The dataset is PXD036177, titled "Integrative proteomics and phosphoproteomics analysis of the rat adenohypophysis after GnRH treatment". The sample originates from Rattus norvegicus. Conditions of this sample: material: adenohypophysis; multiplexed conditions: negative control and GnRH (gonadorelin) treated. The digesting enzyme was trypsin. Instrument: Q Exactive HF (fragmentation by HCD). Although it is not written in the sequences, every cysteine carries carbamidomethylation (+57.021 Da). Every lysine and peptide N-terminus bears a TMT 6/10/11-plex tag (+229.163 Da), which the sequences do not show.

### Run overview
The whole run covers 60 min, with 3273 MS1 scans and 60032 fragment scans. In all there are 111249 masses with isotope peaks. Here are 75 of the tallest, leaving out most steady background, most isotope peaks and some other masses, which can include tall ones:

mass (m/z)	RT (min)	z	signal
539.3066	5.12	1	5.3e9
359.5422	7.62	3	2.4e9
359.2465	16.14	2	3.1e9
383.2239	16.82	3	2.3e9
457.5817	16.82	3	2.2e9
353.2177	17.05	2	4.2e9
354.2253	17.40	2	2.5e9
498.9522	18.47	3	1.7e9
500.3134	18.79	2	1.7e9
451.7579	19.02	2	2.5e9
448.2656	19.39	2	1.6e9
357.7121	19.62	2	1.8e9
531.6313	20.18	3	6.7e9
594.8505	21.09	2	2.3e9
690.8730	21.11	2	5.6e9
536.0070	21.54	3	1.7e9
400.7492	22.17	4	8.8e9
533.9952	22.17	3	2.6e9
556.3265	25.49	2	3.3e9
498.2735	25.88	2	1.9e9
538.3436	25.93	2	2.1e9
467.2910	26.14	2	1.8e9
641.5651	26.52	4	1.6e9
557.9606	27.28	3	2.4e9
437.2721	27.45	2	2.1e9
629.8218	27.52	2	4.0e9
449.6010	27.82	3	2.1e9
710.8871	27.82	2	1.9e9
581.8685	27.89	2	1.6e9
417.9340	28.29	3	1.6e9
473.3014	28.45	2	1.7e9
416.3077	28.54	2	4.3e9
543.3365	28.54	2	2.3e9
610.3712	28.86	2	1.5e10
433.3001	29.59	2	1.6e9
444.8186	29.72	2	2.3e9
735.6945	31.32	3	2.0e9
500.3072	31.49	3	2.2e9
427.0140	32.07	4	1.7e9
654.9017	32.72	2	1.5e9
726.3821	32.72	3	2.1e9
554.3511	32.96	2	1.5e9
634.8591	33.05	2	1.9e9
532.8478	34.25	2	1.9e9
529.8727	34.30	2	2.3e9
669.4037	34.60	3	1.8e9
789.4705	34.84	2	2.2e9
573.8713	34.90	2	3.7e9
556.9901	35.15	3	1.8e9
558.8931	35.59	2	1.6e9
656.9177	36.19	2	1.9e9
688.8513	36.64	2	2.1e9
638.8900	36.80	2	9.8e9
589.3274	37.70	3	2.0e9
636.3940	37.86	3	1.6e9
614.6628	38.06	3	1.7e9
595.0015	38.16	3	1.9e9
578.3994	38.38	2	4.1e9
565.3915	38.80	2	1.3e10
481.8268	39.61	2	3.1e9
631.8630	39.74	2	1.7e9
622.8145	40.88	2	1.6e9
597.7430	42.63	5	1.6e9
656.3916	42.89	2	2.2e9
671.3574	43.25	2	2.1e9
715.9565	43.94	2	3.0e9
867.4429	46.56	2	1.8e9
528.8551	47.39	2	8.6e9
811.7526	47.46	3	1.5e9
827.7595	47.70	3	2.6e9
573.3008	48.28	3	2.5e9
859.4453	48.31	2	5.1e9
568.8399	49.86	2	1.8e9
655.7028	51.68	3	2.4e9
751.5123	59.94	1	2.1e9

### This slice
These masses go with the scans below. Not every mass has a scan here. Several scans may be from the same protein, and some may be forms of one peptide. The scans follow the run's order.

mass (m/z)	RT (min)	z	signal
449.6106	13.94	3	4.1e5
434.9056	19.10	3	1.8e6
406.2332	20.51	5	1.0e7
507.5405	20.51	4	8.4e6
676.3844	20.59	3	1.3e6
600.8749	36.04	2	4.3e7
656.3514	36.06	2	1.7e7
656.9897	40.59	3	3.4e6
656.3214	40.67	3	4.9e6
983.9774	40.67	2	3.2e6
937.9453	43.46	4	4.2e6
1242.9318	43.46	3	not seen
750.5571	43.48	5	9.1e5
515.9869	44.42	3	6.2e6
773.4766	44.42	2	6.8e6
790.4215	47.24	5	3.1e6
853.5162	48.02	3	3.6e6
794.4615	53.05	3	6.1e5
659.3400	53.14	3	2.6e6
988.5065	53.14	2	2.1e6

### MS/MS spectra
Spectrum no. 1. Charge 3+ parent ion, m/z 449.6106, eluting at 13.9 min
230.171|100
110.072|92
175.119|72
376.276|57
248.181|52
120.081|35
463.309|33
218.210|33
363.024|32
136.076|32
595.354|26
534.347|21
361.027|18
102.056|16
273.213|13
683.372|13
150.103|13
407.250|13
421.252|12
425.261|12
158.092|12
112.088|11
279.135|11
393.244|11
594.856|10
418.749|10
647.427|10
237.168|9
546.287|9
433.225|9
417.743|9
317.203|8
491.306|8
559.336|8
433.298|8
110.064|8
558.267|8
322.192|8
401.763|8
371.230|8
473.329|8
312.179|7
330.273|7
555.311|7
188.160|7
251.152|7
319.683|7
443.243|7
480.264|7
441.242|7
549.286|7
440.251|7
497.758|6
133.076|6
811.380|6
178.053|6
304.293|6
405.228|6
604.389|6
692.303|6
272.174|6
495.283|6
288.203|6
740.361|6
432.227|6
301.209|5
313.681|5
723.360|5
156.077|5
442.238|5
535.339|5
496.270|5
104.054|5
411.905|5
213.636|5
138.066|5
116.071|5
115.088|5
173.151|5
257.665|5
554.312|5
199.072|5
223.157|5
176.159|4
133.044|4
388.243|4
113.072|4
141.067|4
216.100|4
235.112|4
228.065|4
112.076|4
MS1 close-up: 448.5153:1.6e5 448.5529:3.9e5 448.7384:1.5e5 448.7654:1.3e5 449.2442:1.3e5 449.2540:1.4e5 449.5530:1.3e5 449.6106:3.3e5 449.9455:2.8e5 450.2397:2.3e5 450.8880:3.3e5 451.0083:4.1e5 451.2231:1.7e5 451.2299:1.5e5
Ions assigned: 376.276 is y(1) | 463.309 is y(2) | 534.347 is y(3) | 647.427 is y(4) | 257.665 is b(2)^2+ | 322.192 is b(3)^2+ | 407.250 is b(5)^2+ | 313.681 is b(3)-NH3^2+ | 683.372 is b(4)-NH3 | 102.056 is E immonium | 112.088 is R-NH3 immonium | 230.171 is whole tag
ID: RQEGLASK
Certainty: leaning
Protein: Cytosolic arginine sensor for mTORC1 subunit 1 (Castor1, Q5BJZ0), if the peptide is right

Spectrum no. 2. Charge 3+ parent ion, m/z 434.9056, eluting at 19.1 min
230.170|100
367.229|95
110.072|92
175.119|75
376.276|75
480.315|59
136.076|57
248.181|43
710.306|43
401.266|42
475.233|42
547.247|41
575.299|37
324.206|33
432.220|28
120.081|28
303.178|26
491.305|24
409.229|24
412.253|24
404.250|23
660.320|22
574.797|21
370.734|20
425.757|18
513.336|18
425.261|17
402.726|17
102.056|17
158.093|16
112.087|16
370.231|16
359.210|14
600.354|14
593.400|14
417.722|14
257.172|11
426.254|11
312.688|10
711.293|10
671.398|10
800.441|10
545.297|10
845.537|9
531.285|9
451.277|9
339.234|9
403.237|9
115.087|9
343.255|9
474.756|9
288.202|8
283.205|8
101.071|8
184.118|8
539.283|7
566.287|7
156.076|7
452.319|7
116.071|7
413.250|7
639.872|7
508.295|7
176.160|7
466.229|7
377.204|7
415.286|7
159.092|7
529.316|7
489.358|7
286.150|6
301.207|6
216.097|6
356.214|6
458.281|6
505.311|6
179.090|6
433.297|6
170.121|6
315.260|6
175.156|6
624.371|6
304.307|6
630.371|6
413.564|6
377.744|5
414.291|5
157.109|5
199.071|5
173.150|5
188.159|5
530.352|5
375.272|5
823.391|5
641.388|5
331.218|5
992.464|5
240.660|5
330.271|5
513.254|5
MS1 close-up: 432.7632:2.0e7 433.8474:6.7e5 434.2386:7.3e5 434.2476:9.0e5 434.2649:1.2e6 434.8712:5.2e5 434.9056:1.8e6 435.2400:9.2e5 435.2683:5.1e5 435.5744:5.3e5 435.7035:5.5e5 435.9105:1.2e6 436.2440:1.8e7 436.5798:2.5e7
Ions assigned: 175.119 is y(1) | 303.178 is y(2) | 432.220 is y(3) | 547.247 is y(4) | 710.306 is y(5) | 823.391 is y(6) | 367.229 is b(1) | 184.118 is b(1)^2+ | 480.315 is b(2) | 240.660 is b(2)^2+ | 593.400 is b(3) | 157.109 is y(1)-H2O | 158.093 is y(1)-NH3 | 286.150 is y(2)-NH3 | 339.234 is a(1) | 452.319 is a(2) | 101.071 is Q immonium | 102.056 is E immonium | 110.072 is H immonium | 112.087 is R-NH3 immonium | 136.076 is Y immonium | 230.170 is whole tag
ID: HILYN(+0.98)EQR
Certainty: confident
Protein: Signal transducer and activator of transcription 5B (Stat5b, P52632) (or a close relative)

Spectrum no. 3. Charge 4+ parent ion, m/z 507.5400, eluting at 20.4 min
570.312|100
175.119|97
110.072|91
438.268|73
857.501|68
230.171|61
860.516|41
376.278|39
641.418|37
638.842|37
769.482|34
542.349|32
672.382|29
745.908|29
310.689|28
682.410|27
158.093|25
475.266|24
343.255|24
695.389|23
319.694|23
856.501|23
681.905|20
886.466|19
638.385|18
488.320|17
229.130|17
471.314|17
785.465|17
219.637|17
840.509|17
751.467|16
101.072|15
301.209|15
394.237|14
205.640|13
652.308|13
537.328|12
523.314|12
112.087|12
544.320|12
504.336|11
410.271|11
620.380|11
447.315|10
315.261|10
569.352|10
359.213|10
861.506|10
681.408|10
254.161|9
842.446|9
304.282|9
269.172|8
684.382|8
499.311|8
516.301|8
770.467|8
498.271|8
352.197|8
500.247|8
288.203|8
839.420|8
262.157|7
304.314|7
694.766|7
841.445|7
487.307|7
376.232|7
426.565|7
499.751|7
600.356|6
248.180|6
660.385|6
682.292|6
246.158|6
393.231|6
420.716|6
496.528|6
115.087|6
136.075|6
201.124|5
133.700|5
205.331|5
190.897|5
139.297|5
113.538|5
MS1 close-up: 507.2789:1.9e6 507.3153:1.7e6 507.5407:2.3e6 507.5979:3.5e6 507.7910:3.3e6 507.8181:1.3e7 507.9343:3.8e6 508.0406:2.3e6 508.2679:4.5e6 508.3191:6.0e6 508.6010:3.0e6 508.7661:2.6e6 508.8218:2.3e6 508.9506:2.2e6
Ions assigned: 175.119 is y(1) | 288.203 is y(2) | 488.320 is y(4) | 886.466 is y(8) | 570.312 is y(10)^2+ | 638.842 is y(11)^2+ | 695.389 is y(12)^2+ | 745.908 is y(13)^2+ | 301.209 is b(1) | 438.268 is b(2) | 219.637 is b(2)^2+ | 537.328 is b(3) | 269.172 is b(3)^2+ | 638.385 is b(4) | 319.694 is b(4)^2+ | 751.467 is b(5) | 376.232 is b(5)^2+ | 684.382 is b(10)^2+ | 158.093 is y(1)-NH3 | 620.380 is b(4)-H2O | 310.689 is b(4)-H2O^2+ | 410.271 is a(2) | 201.124 is internal VT | 254.161 is internal PR | 352.197 is internal TLH | 652.308 is internal PRPEGD | 110.072 is H immonium | 112.087 is R-NH3 immonium | 230.171 is whole tag
ID: AHVTLHPRPEGDVTLR
Certainty: confident
Protein: Mature alpha chain of major histocompatibility complex class I antigen (RT1.A2(0), Q95567) (or a close relative)

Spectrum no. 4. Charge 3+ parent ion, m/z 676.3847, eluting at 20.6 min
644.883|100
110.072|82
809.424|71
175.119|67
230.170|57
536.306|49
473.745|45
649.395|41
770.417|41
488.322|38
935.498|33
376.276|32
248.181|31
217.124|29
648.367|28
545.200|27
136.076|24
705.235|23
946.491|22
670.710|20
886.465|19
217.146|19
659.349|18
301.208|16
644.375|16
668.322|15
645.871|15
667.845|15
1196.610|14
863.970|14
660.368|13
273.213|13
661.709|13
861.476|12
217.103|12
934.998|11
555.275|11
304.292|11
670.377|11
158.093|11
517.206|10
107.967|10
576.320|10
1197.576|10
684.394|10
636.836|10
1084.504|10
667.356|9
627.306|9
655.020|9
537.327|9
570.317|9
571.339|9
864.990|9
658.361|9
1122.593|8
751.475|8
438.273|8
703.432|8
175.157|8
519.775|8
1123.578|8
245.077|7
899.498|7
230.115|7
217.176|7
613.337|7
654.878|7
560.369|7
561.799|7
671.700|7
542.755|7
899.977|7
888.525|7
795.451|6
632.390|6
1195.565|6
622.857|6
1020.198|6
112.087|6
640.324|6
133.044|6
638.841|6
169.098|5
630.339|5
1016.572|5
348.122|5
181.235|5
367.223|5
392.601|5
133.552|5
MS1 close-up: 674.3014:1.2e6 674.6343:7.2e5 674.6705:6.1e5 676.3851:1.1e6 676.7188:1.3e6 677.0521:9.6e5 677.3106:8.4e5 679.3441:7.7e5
Same neutral mass as scan 3, in a different charge state and at about the same time. Shared peaks include scan 3's b(3), b(5), b(10)^2+, y(1), y(4), y(8), y(10)^2+ and y(11)^2+.
Ions assigned: 175.119 is y(1) | 488.322 is y(4) | 660.368 is y(6) | 886.465 is y(8) | 570.317 is y(10)^2+ | 638.841 is y(11)^2+ | 795.451 is y(14)^2+ | 863.970 is y(15)^2+ | 576.320 is y(15)^3+ | 301.208 is b(1) | 438.273 is b(2) | 537.327 is b(3) | 751.475 is b(5) | 888.525 is b(6) | 571.339 is b(8)^2+ | 684.394 is b(10)^2+ | 770.417 is b(12)^2+ | 158.093 is y(1)-NH3 | 1122.593 is y(10)-NH3 | 561.799 is y(10)-NH3^2+ | 630.339 is y(11)-NH3^2+ | 861.476 is b(14)-H2O^2+ | 273.213 is a(1) | 670.377 is precursor-H2O^3+ | 670.710 is precursor-NH3^3+ | 110.072 is H immonium | 112.087 is R-NH3 immonium | 230.170 is whole tag
ID: AHVTLHPRPEGDVTLR
Certainty: confident
Protein: Mature alpha chain of major histocompatibility complex class I antigen (RT1.A2(0), Q95567) (or a close relative)

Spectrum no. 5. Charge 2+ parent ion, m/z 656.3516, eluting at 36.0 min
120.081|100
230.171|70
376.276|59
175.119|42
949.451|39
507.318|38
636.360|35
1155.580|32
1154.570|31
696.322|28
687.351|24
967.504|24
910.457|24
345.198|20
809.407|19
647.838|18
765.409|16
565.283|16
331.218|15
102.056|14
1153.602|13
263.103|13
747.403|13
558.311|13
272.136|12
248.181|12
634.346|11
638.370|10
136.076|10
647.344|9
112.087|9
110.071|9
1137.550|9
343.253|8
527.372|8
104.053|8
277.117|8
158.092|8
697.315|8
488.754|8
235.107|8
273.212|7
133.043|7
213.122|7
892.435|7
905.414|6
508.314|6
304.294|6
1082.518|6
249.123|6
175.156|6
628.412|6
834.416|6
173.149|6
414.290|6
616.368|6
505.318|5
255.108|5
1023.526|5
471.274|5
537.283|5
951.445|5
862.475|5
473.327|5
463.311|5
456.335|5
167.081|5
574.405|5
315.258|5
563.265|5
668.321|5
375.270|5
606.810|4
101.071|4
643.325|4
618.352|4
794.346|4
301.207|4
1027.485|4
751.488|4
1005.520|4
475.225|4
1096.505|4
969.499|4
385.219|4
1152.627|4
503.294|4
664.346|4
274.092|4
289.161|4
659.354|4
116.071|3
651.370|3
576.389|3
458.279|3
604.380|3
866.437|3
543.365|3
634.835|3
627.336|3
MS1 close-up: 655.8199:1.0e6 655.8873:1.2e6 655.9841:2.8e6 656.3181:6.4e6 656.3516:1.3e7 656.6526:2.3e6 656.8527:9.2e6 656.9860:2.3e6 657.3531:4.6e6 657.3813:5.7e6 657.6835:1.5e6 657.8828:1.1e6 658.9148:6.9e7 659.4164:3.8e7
Ions assigned: 175.119 is y(1) | 289.161 is y(2) | 503.294 is y(4) | 967.504 is y(8) | 345.198 is b(1) | 565.283 is b(3) | 696.322 is b(4) | 809.407 is b(5) | 910.457 is b(6) | 158.092 is y(1)-NH3 | 272.136 is y(2)-NH3 | 385.219 is y(3)-NH3 | 1005.520 is b(7)-H2O | 537.283 is a(3) | 647.344 is precursor-H2O^2+ | 647.838 is precursor-NH3^2+ | 104.053 is M immonium | 112.087 is R-NH3 immonium | 136.076 is Y immonium | 230.171 is whole tag
ID: DGYMLTLNR
Certainty: confident
Protein: Fetuin-B (Fetub, Q9QX79)

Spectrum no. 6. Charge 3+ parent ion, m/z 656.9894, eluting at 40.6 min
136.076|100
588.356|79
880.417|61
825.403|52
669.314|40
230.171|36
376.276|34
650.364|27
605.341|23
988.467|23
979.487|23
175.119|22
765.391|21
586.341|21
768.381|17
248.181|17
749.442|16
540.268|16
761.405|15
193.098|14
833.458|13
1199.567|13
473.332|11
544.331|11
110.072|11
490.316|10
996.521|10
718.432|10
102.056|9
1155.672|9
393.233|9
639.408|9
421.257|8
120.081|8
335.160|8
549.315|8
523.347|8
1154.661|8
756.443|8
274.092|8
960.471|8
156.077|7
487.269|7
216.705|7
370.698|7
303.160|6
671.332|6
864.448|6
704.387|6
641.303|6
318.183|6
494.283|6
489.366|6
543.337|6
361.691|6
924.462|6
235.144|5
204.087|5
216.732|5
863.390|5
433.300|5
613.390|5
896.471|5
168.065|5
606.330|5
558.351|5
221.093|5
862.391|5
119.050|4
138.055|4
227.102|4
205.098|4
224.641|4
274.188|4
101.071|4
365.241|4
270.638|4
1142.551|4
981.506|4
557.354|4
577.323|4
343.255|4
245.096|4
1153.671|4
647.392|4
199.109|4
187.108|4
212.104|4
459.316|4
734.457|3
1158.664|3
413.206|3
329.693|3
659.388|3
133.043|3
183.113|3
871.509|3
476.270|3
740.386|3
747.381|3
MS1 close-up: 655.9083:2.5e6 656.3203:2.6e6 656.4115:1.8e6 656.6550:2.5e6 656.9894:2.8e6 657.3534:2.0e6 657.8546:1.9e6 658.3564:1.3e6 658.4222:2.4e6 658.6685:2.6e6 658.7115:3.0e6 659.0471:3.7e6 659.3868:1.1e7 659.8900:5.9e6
Ions assigned: 175.119 is y(1) | 274.188 is y(2) | 421.257 is y(3) | 549.315 is y(4) | 650.364 is y(5) | 765.391 is y(6) | 880.417 is y(7) | 979.487 is y(8) | 1142.551 is y(9) | 1199.567 is y(10) | 393.233 is b(1) | 540.268 is b(2) | 669.314 is b(3) | 768.381 is b(4) | 825.403 is b(5) | 988.467 is b(6) | 747.381 is y(6)-H2O | 863.390 is y(7)-NH3 | 476.270 is b(2)-CH4SO | 704.387 is b(4)-CH4SO | 761.405 is b(5)-CH4SO | 365.241 is a(1) | 740.386 is a(4) | 960.471 is a(6) | 193.098 is internal GY-CO | 221.093 is internal GY | 101.071 is Q immonium | 102.056 is E immonium | 120.081 is F immonium | 136.076 is Y immonium | 230.171 is whole tag
ID: YM(+15.99)EVGYVDDTQFVR as its M+2 isotope
Certainty: confident
Protein: Mature alpha chain of major histocompatibility complex class I antigen (RT1.A2(0), Q95567)

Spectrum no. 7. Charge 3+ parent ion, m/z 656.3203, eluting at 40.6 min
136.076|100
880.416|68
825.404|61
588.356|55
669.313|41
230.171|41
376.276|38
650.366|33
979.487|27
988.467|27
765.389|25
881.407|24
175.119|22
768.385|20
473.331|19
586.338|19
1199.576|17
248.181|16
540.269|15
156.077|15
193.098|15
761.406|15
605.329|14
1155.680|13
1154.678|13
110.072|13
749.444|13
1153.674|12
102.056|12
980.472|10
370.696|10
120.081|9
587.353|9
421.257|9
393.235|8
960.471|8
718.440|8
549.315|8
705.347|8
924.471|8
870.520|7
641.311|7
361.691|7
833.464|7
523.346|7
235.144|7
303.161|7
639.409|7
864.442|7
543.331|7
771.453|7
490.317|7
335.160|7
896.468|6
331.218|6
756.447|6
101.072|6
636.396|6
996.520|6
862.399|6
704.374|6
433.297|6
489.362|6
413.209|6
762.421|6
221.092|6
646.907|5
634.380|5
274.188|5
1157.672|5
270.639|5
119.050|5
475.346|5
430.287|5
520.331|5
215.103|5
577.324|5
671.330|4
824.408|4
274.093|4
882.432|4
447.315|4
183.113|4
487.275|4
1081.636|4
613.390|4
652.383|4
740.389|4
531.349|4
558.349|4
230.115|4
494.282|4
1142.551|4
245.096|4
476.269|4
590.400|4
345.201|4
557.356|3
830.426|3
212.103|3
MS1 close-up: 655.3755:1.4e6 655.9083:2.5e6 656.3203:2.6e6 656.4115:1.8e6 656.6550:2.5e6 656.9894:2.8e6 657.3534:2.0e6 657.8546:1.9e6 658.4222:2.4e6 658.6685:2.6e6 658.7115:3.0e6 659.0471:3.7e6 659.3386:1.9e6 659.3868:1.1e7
Ions assigned: 175.119 is y(1) | 274.188 is y(2) | 421.257 is y(3) | 549.315 is y(4) | 650.366 is y(5) | 765.389 is y(6) | 880.416 is y(7) | 979.487 is y(8) | 1142.551 is y(9) | 1199.576 is y(10) | 393.235 is b(1) | 540.269 is b(2) | 669.313 is b(3) | 768.385 is b(4) | 825.404 is b(5) | 988.467 is b(6) | 705.347 is y(12)-H2O^2+ | 476.269 is b(2)-CH4SO | 761.406 is b(5)-CH4SO | 924.471 is b(6)-CH4SO | 740.389 is a(4) | 960.471 is a(6) | 193.098 is internal GY-CO | 212.103 is internal TQ-H2O | 215.103 is internal VD | 221.092 is internal GY | 230.115 is internal TQ | 101.072 is Q immonium | 102.056 is E immonium | 120.081 is F immonium | 136.076 is Y immonium | 230.171 is whole tag
ID: YM(+15.99)EVGYVDDTQFVR
Certainty: confident
Protein: Mature alpha chain of major histocompatibility complex class I antigen (RT1.A2(0), Q95567)

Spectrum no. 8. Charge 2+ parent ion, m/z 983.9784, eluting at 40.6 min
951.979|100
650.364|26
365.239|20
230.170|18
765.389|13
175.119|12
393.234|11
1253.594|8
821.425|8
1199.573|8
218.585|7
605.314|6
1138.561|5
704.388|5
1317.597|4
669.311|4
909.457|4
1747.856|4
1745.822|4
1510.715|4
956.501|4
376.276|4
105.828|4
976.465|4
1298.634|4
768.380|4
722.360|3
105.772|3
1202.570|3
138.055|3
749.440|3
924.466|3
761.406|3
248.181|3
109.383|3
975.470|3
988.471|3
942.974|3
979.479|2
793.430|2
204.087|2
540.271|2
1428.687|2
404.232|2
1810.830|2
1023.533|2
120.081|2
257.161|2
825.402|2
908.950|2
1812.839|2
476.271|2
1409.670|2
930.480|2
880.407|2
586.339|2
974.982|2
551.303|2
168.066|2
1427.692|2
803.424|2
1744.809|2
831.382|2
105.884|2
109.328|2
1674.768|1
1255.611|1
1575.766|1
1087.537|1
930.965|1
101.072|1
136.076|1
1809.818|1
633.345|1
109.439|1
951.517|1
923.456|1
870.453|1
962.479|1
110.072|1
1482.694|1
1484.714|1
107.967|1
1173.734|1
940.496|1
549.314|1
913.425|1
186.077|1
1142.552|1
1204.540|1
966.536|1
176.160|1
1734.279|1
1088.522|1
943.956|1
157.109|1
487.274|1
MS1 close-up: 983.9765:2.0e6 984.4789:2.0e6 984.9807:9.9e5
The same neutral mass as scan 7, at another charge and at about the same time. Shared peaks include that scan's y(1), y(4), y(5), y(6), y(7), y(8), y(9) and y(10).
Ions assigned: 175.119 is y(1) | 549.314 is y(4) | 650.364 is y(5) | 765.389 is y(6) | 880.407 is y(7) | 979.479 is y(8) | 1142.552 is y(9) | 1199.573 is y(10) | 1298.634 is y(11) | 1427.692 is y(12) | 393.234 is b(1) | 540.271 is b(2) | 669.311 is b(3) | 768.380 is b(4) | 825.402 is b(5) | 988.471 is b(6) | 1087.537 is b(7) | 1202.570 is b(8) | 1317.597 is b(9) | 157.109 is y(1)-H2O | 257.161 is y(2)-NH3 | 404.232 is y(3)-NH3 | 633.345 is y(5)-NH3 | 1409.670 is y(12)-H2O | 1510.715 is y(13)-CH4SO | 476.271 is b(2)-CH4SO | 605.314 is b(3)-CH4SO | 761.406 is b(5)-CH4SO | 924.466 is b(6)-CH4SO | 1023.533 is b(7)-CH4SO | 1138.561 is b(8)-CH4SO | 1253.594 is b(9)-CH4SO | 1482.694 is b(11)-CH4SO | 365.239 is a(1) | 951.979 is precursor-CH4SO^2+ | 974.982 is precursor-H2O^2+ | 975.470 is precursor-NH3^2+ | 101.072 is Q immonium | 120.081 is F immonium | 136.076 is Y immonium | 230.170 is whole tag | 1428.687 is y(12) M+1
ID: YM(+15.99)EVGYVDDTQFVR
Certainty: confident
Protein: Mature alpha chain of major histocompatibility complex class I antigen (RT1.A2(0), Q95567)

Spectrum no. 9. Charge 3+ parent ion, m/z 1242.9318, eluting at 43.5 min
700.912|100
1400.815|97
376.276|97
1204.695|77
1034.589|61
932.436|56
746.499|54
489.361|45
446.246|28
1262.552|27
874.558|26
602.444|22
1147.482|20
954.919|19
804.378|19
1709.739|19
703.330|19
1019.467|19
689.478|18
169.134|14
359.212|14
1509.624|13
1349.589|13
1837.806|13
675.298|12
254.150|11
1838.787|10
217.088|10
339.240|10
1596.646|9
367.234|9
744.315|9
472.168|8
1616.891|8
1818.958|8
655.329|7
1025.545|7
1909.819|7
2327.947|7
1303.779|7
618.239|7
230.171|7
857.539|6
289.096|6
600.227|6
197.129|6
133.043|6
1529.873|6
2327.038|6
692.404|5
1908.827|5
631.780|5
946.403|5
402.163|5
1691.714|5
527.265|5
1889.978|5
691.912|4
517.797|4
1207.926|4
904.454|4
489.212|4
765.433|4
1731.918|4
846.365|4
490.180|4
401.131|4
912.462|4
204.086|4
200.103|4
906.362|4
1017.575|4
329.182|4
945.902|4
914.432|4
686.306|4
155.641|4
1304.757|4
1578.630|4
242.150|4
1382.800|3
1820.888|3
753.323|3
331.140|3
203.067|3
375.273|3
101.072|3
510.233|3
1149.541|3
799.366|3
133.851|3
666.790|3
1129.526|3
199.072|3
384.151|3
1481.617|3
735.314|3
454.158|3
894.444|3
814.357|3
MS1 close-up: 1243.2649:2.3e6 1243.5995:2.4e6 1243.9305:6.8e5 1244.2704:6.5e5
Ions assigned: 376.276 is y(1) | 489.361 is y(2) | 602.444 is y(3) | 689.478 is y(4) | 746.499 is y(5) | 874.558 is y(6) | 1034.589 is y(7) | 517.797 is y(7)^2+ | 1204.695 is y(9) | 1400.815 is y(11) | 700.912 is y(11)^2+ | 765.433 is y(12)^2+ | 1616.891 is y(13) | 1731.918 is y(14) | 1818.958 is y(15) | 1889.978 is y(16) | 359.212 is b(1) | 446.246 is b(2) | 703.330 is b(4) | 804.378 is b(5) | 932.436 is b(6) | 1019.467 is b(7) | 1262.552 is b(9) | 1349.589 is b(10) | 1509.624 is b(11) | 1596.646 is b(12) | 1709.739 is b(13) | 1837.806 is b(14) | 1908.827 is b(15) | 857.539 is y(6)-NH3 | 1382.800 is y(11)-H2O | 691.912 is y(11)-H2O^2+ | 692.404 is y(11)-NH3^2+ | 914.432 is b(6)-H2O | 1129.526 is b(8)-H2O | 1578.630 is b(12)-H2O | 1691.714 is b(13)-H2O | 1481.617 is a(11) | 169.134 is internal PV-CO | 197.129 is internal PV | 200.103 is internal QA | 203.067 is internal DS | 242.150 is internal LQ | 254.150 is internal PVG | 289.096 is internal CQ | 329.182 is internal SLQ | 367.234 is internal PVGL | 402.163 is internal QASD | 489.212 is internal CSLQ | 527.265 is internal PVGLC | 655.329 is internal PVGLCQ | 101.072 is Q immonium | 133.043 is C(cam) immonium | 230.171 is whole tag | 1909.819 is b(15) M+1
ID: ESPCTQSQDSCSLQASDSEPVGLCQGSLIK
Certainty: confident
Protein: Fetuin-B (Fetub, Q9QX79)

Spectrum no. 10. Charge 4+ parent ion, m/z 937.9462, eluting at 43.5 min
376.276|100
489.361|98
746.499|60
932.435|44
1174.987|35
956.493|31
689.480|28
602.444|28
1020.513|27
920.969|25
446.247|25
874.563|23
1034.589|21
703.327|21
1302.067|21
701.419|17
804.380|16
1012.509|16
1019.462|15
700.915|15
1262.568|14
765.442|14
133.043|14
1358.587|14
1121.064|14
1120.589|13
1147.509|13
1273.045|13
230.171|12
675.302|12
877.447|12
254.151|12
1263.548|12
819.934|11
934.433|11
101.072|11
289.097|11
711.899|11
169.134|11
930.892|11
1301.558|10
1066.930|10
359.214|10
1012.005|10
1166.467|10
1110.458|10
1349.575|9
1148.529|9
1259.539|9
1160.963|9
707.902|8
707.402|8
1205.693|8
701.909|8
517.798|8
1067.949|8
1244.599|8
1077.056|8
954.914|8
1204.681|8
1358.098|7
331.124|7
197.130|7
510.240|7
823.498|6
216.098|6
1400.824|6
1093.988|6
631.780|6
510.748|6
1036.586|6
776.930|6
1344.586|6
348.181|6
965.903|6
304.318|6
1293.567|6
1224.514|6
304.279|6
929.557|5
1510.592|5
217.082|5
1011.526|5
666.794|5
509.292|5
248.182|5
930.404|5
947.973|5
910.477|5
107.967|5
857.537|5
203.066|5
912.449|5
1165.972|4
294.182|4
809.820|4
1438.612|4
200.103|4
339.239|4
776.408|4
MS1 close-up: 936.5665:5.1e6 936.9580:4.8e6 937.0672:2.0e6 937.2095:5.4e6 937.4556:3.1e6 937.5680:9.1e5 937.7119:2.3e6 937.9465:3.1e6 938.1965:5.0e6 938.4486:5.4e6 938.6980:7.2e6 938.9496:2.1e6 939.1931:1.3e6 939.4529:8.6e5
Against scan 9, this peptide measures about 21.98 Da heavier. The peaks in common include that scan's y(5), y(6), y(7), y(7)^2+, y(9), y(11), y(11)^2+ and y(12)^2+.
Ions assigned: 376.276 is y(1) | 489.361 is y(2) | 602.444 is y(3) | 689.480 is y(4) | 746.499 is y(5) | 874.563 is y(6) | 1034.589 is y(7) | 517.798 is y(7)^2+ | 1204.681 is y(9) | 1400.824 is y(11) | 700.915 is y(11)^2+ | 765.442 is y(12)^2+ | 877.447 is y(14)^2+ | 920.969 is y(15)^2+ | 956.493 is y(16)^2+ | 1020.513 is y(17)^2+ | 1077.056 is y(18)^2+ | 1120.589 is y(19)^2+ | 359.214 is b(1) | 446.247 is b(2) | 703.327 is b(4) | 804.380 is b(5) | 932.435 is b(6) | 1019.462 is b(7) | 1147.509 is b(8) | 1262.568 is b(9) | 1349.575 is b(10) | 857.537 is y(6)-NH3 | 509.292 is y(7)-NH3^2+ | 912.449 is y(15)-NH3^2+ | 947.973 is y(16)-NH3^2+ | 1011.526 is y(17)-H2O^2+ | 1012.005 is y(17)-NH3^2+ | 169.134 is internal PV-CO | 197.130 is internal PV | 200.103 is internal QA | 203.066 is internal DS | 216.098 is internal QS | 217.082 is internal SE | 254.151 is internal PVG | 289.097 is internal CQ | 331.124 is internal SQD | 101.072 is Q immonium | 133.043 is C(cam) immonium | 230.171 is whole tag | 701.419 is y(11)^2+ M+1 | 1012.509 is y(17)-NH3^2+ M+1 | 1205.693 is y(9) M+1
ID: ESPCTQSQDSCSLQASDSEPVGLCQGSLIK + a sodium ion in place of a proton (+21.982 Da) (site open)
Certainty: fairly confident
Protein: Fetuin-B (Fetub, Q9QX79)

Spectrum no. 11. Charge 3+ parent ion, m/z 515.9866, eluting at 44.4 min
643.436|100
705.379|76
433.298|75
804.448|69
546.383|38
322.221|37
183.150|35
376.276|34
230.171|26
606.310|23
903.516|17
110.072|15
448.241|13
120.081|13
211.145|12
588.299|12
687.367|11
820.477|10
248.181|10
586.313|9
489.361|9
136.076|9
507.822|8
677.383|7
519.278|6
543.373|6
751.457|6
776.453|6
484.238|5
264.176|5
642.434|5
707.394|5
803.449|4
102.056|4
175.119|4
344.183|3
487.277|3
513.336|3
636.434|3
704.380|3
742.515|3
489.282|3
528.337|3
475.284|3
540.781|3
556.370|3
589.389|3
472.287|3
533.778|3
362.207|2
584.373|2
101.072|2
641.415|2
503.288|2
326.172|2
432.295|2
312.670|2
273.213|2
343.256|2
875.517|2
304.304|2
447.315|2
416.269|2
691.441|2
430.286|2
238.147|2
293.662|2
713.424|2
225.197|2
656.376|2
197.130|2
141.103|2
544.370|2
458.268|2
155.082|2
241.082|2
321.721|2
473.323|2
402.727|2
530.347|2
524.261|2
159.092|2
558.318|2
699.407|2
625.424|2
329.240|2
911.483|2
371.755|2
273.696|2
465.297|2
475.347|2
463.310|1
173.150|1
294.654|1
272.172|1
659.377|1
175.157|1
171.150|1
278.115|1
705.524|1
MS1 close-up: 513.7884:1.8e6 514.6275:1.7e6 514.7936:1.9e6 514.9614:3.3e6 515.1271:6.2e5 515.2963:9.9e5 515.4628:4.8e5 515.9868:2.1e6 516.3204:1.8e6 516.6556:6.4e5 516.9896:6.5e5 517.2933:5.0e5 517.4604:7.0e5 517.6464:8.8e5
Ions assigned: 376.276 is y(1) | 433.298 is y(2) | 546.383 is y(3) | 273.696 is y(3)^2+ | 643.436 is y(4) | 322.221 is y(4)^2+ | 371.755 is y(5)^2+ | 448.241 is b(1) | 519.278 is b(2) | 606.310 is b(3) | 705.379 is b(4) | 804.448 is b(5) | 903.516 is b(6) | 416.269 is y(2)-NH3 | 625.424 is y(4)-H2O | 588.299 is b(3)-H2O | 687.367 is b(4)-H2O | 677.383 is a(4) | 776.453 is a(5) | 875.517 is a(6) | 183.150 is internal PL-CO | 197.130 is internal VP | 211.145 is internal PL | 159.092 is W immonium | 230.171 is whole tag
ID: W(+31.99)ASVVVPLGK
Certainty: fairly confident
Protein: Mature alpha chain of major histocompatibility complex class I antigen (RT1.A2(0), Q95567) (or a close relative)

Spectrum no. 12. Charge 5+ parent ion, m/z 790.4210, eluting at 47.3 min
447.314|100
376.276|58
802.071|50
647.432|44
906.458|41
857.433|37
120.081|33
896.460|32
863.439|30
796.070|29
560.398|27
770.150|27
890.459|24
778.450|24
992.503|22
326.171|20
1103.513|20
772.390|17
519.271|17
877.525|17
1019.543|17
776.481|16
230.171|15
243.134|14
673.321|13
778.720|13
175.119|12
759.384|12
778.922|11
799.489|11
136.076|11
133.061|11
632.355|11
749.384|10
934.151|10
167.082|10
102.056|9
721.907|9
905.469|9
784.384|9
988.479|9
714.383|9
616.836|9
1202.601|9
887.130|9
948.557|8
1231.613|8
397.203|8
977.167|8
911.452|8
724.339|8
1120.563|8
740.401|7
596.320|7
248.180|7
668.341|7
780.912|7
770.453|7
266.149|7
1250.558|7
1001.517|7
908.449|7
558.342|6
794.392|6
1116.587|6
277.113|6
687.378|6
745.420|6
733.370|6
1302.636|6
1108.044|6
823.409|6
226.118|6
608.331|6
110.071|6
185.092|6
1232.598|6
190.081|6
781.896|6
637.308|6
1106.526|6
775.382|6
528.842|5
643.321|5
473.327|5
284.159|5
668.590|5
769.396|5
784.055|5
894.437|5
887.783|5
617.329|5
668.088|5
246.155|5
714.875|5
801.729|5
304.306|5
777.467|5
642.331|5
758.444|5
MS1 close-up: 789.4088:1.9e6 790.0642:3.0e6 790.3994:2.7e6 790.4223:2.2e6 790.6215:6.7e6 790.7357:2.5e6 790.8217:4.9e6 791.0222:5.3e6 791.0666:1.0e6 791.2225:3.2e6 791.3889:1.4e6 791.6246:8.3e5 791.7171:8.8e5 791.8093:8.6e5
Ions assigned: 376.276 is y(1) | 447.314 is y(2) | 560.398 is y(3) | 647.432 is y(4) | 776.481 is y(5) | 877.525 is y(6) | 948.557 is y(7) | 714.383 is b(8)^2+ | 794.392 is b(9)^2+ | 911.452 is b(11)^2+ | 749.384 is b(15)^3+ | 1202.601 is b(17)^2+ | 802.071 is b(17)^3+ | 863.439 is b(19)^3+ | 896.460 is b(20)^3+ | 934.151 is b(21)^3+ | 977.167 is b(22)^3+ | 266.149 is internal PSV-H2O | 284.159 is internal PSV | 102.056 is E immonium | 110.071 is H immonium | 230.171 is whole tag
ID: KIHSMCPDCPHPVDLSAPSVLEAATESLAK
Certainty: confident
Protein: Fetuin-B (Fetub, Q9QX79)

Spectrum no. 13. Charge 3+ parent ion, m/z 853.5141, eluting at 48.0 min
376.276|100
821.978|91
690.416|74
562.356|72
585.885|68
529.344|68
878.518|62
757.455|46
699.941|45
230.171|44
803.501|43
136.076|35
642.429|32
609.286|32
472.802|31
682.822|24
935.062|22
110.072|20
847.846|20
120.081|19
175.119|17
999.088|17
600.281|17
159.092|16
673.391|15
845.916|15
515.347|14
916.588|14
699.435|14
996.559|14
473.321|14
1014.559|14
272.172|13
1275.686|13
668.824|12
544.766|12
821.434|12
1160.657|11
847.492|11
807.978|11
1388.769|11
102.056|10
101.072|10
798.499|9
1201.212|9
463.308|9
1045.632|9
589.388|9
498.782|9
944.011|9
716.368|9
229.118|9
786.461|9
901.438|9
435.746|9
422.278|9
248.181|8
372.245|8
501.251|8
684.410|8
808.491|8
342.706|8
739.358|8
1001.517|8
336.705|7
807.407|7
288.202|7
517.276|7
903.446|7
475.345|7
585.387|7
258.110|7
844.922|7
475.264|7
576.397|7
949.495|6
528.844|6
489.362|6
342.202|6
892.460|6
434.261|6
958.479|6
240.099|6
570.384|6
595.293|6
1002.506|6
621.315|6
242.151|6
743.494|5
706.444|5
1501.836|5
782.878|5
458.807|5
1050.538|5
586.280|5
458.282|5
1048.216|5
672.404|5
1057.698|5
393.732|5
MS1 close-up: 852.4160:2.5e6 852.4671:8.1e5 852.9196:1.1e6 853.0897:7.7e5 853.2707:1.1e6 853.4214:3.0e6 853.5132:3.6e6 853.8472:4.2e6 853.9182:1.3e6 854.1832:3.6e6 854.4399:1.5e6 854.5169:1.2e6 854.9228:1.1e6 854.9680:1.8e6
Ions assigned: 376.276 is y(1) | 562.356 is y(2) | 690.416 is y(3) | 803.501 is y(4) | 916.588 is y(5) | 1045.632 is y(6) | 1160.657 is y(7) | 1275.686 is y(8) | 1388.769 is y(9) | 807.978 is y(11)^2+ | 422.278 is b(3)^2+ | 472.802 is b(4)^2+ | 529.344 is b(5)^2+ | 585.885 is b(6)^2+ | 642.429 is b(7)^2+ | 699.941 is b(8)^2+ | 757.455 is b(9)^2+ | 821.978 is b(10)^2+ | 878.518 is b(11)^2+ | 935.062 is b(12)^2+ | 999.088 is b(13)^2+ | 672.404 is y(3)-H2O | 673.391 is y(3)-NH3 | 847.846 is precursor-NH3^3+ | 229.118 is internal LD | 242.151 is internal IQ | 342.202 is internal ILD | 101.072 is Q immonium | 102.056 is E immonium | 159.092 is W immonium | 230.171 is whole tag
ID: KQQTIILDDELIQWK
Certainty: confident
Protein: Signal transducer and activator of transcription 5B (Stat5b, P52632) (or a close relative)

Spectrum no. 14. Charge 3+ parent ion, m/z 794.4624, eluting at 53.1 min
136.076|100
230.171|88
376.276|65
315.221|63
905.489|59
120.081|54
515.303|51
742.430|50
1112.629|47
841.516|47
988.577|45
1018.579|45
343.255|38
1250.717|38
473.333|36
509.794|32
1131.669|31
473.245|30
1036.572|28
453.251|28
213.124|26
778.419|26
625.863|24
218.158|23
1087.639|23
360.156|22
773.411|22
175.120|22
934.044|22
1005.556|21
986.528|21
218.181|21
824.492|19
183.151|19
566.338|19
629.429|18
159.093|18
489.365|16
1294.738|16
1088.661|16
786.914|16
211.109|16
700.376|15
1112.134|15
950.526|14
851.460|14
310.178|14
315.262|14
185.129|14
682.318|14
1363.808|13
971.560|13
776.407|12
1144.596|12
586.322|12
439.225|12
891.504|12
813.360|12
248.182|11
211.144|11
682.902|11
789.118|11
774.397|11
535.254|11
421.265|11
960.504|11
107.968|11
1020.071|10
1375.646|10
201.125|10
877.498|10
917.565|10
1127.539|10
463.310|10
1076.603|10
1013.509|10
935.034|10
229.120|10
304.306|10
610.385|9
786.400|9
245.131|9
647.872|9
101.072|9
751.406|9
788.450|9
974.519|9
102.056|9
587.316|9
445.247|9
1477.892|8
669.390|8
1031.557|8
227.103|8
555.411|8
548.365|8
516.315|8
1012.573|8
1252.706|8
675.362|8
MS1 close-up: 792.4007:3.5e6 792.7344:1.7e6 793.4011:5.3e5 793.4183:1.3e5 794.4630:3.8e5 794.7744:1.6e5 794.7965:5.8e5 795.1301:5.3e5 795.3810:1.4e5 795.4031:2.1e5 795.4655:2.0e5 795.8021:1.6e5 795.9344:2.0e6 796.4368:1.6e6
Ions assigned: 376.276 is y(1) | 473.333 is y(2) | 629.429 is y(3) | 315.221 is y(3)^2+ | 841.516 is y(5) | 421.265 is y(5)^2+ | 988.577 is y(6) | 1087.639 is y(7) | 1250.717 is y(8) | 625.863 is y(8)^2+ | 1363.808 is y(9) | 877.498 is y(12)^2+ | 934.044 is y(13)^2+ | 1020.071 is y(15)^2+ | 343.255 is b(1) | 515.303 is b(3) | 742.430 is b(5) | 905.489 is b(6) | 1018.579 is b(7) | 1131.669 is b(8) | 1294.738 is b(9) | 824.492 is y(5)-NH3 | 971.560 is y(6)-NH3 | 610.385 is b(4)-H2O | 315.262 is a(1) | 788.450 is precursor-H2O^3+ | 201.125 is internal DL-CO | 229.120 is internal DL | 245.131 is internal FP | 360.156 is internal FPD | 120.081 is F immonium | 136.076 is Y immonium | 230.171 is whole tag
ID: LGDLNYLIYVFPDRPK
Certainty: confident
Protein: Signal transducer and activator of transcription 5B (Stat5b, P52632) (or a close relative)

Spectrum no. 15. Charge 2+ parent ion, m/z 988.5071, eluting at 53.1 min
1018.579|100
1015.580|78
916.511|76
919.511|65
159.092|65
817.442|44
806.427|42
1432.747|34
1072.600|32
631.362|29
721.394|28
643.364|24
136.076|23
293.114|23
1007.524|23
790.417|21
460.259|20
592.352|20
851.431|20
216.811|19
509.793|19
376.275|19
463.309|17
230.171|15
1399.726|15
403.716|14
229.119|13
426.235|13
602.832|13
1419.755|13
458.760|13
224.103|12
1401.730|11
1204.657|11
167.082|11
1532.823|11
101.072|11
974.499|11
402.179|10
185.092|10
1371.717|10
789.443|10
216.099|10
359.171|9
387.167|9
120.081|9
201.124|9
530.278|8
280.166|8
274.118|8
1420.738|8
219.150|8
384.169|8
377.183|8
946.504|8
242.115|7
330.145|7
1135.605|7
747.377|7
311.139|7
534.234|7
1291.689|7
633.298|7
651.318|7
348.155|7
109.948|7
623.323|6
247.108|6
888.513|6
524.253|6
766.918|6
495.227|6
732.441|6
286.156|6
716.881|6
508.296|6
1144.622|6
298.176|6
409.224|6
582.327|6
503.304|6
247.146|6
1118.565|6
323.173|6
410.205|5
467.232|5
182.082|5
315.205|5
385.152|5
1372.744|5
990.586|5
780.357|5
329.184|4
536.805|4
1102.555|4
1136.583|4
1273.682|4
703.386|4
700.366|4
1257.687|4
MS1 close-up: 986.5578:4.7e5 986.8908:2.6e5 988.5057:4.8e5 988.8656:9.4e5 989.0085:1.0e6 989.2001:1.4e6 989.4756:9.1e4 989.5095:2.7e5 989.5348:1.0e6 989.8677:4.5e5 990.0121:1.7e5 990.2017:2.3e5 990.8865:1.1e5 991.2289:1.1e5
Ions assigned: 182.082 is y(1) | 503.304 is b(3) | 631.362 is b(4) | 817.442 is b(5) | 916.511 is b(6) | 1015.580 is b(7) | 1072.600 is b(8) | 1419.755 is b(11) | 293.114 is y(2)-H2O | 1401.730 is b(11)-H2O | 789.443 is a(5) | 888.513 is a(6) | 224.103 is internal GPS-H2O | 242.115 is internal GPS | 330.145 is internal PSY-H2O | 348.155 is internal PSY | 495.227 is internal PSYF | 101.072 is Q immonium | 120.081 is F immonium | 136.076 is Y immonium | 159.092 is W immonium | 230.171 is whole tag
ID: ATTQWVVGPSYFVEY
Certainty: confident
Protein: Fetuin-B (Fetub, Q9QX79)

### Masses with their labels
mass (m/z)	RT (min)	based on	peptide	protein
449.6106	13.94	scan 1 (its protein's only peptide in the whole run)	RQEGLASK (uncertain)	Castor1, if the peptide is right (rests on one peptide)
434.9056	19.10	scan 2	HILYN(+0.98)EQR	Stat5b (or a close relative)
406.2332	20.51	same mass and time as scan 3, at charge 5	AHVTLHPRPEGDVTLR	RT1.A2(0) (or a close relative)
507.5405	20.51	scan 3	AHVTLHPRPEGDVTLR	RT1.A2(0) (or a close relative)
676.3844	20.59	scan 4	AHVTLHPRPEGDVTLR	RT1.A2(0) (or a close relative)
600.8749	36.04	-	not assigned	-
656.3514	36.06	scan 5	DGYMLTLNR	Fetub
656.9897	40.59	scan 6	YM(+15.99)EVGYVDDTQFVR as its M+2 isotope	RT1.A2(0)
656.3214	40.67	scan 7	YM(+15.99)EVGYVDDTQFVR	RT1.A2(0)
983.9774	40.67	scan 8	YM(+15.99)EVGYVDDTQFVR	RT1.A2(0)
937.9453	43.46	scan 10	ESPCTQSQDSCSLQASDSEPVGLCQGSLIK + a sodium ion in place of a proton (+21.982 Da) (site open)	Fetub
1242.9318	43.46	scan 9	ESPCTQSQDSCSLQASDSEPVGLCQGSLIK	Fetub
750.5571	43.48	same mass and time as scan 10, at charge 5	ESPCTQSQDSCSLQASDSEPVGLCQGSLIK with a sodium ion in place of a proton (+21.982 Da); the site is not settled	Fetub
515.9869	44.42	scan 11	W(+31.99)ASVVVPLGK	RT1.A2(0) (or a close relative)
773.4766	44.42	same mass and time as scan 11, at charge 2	W(+31.99)ASVVVPLGK	RT1.A2(0) (or a close relative)
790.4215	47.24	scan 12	KIHSMCPDCPHPVDLSAPSVLEAATESLAK	Fetub
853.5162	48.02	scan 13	KQQTIILDDELIQWK	Stat5b (or a close relative)
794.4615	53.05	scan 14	LGDLNYLIYVFPDRPK	Stat5b (or a close relative)
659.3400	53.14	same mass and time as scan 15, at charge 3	ATTQWVVGPSYFVEY	Fetub
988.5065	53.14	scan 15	ATTQWVVGPSYFVEY	Fetub

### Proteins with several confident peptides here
- Scans 2, 13 and 14: 3 peptides of Signal transducer and activator of transcription 5B (Stat5b, P52632). These scans cover residues 111-118, 242-256 and 660-675 of its 786 residues. Each could also come from a close relative.
- Scans 3, 4, 6, 7, 8 and 11: 3 peptides of Mature alpha chain of major histocompatibility complex class I antigen (RT1.A2(0), Q95567). These scans cover residues 22-35, 187-202 and 244-253 of its 345 residues. 2 of the peptides could also come from a close relative.
- Scans 5, 9, 10, 12 and 15: 4 peptides of Fetuin-B (Fetub, Q9QX79). These scans cover residues 61-69, 149-178, 196-210 and 214-243 of its 378 residues.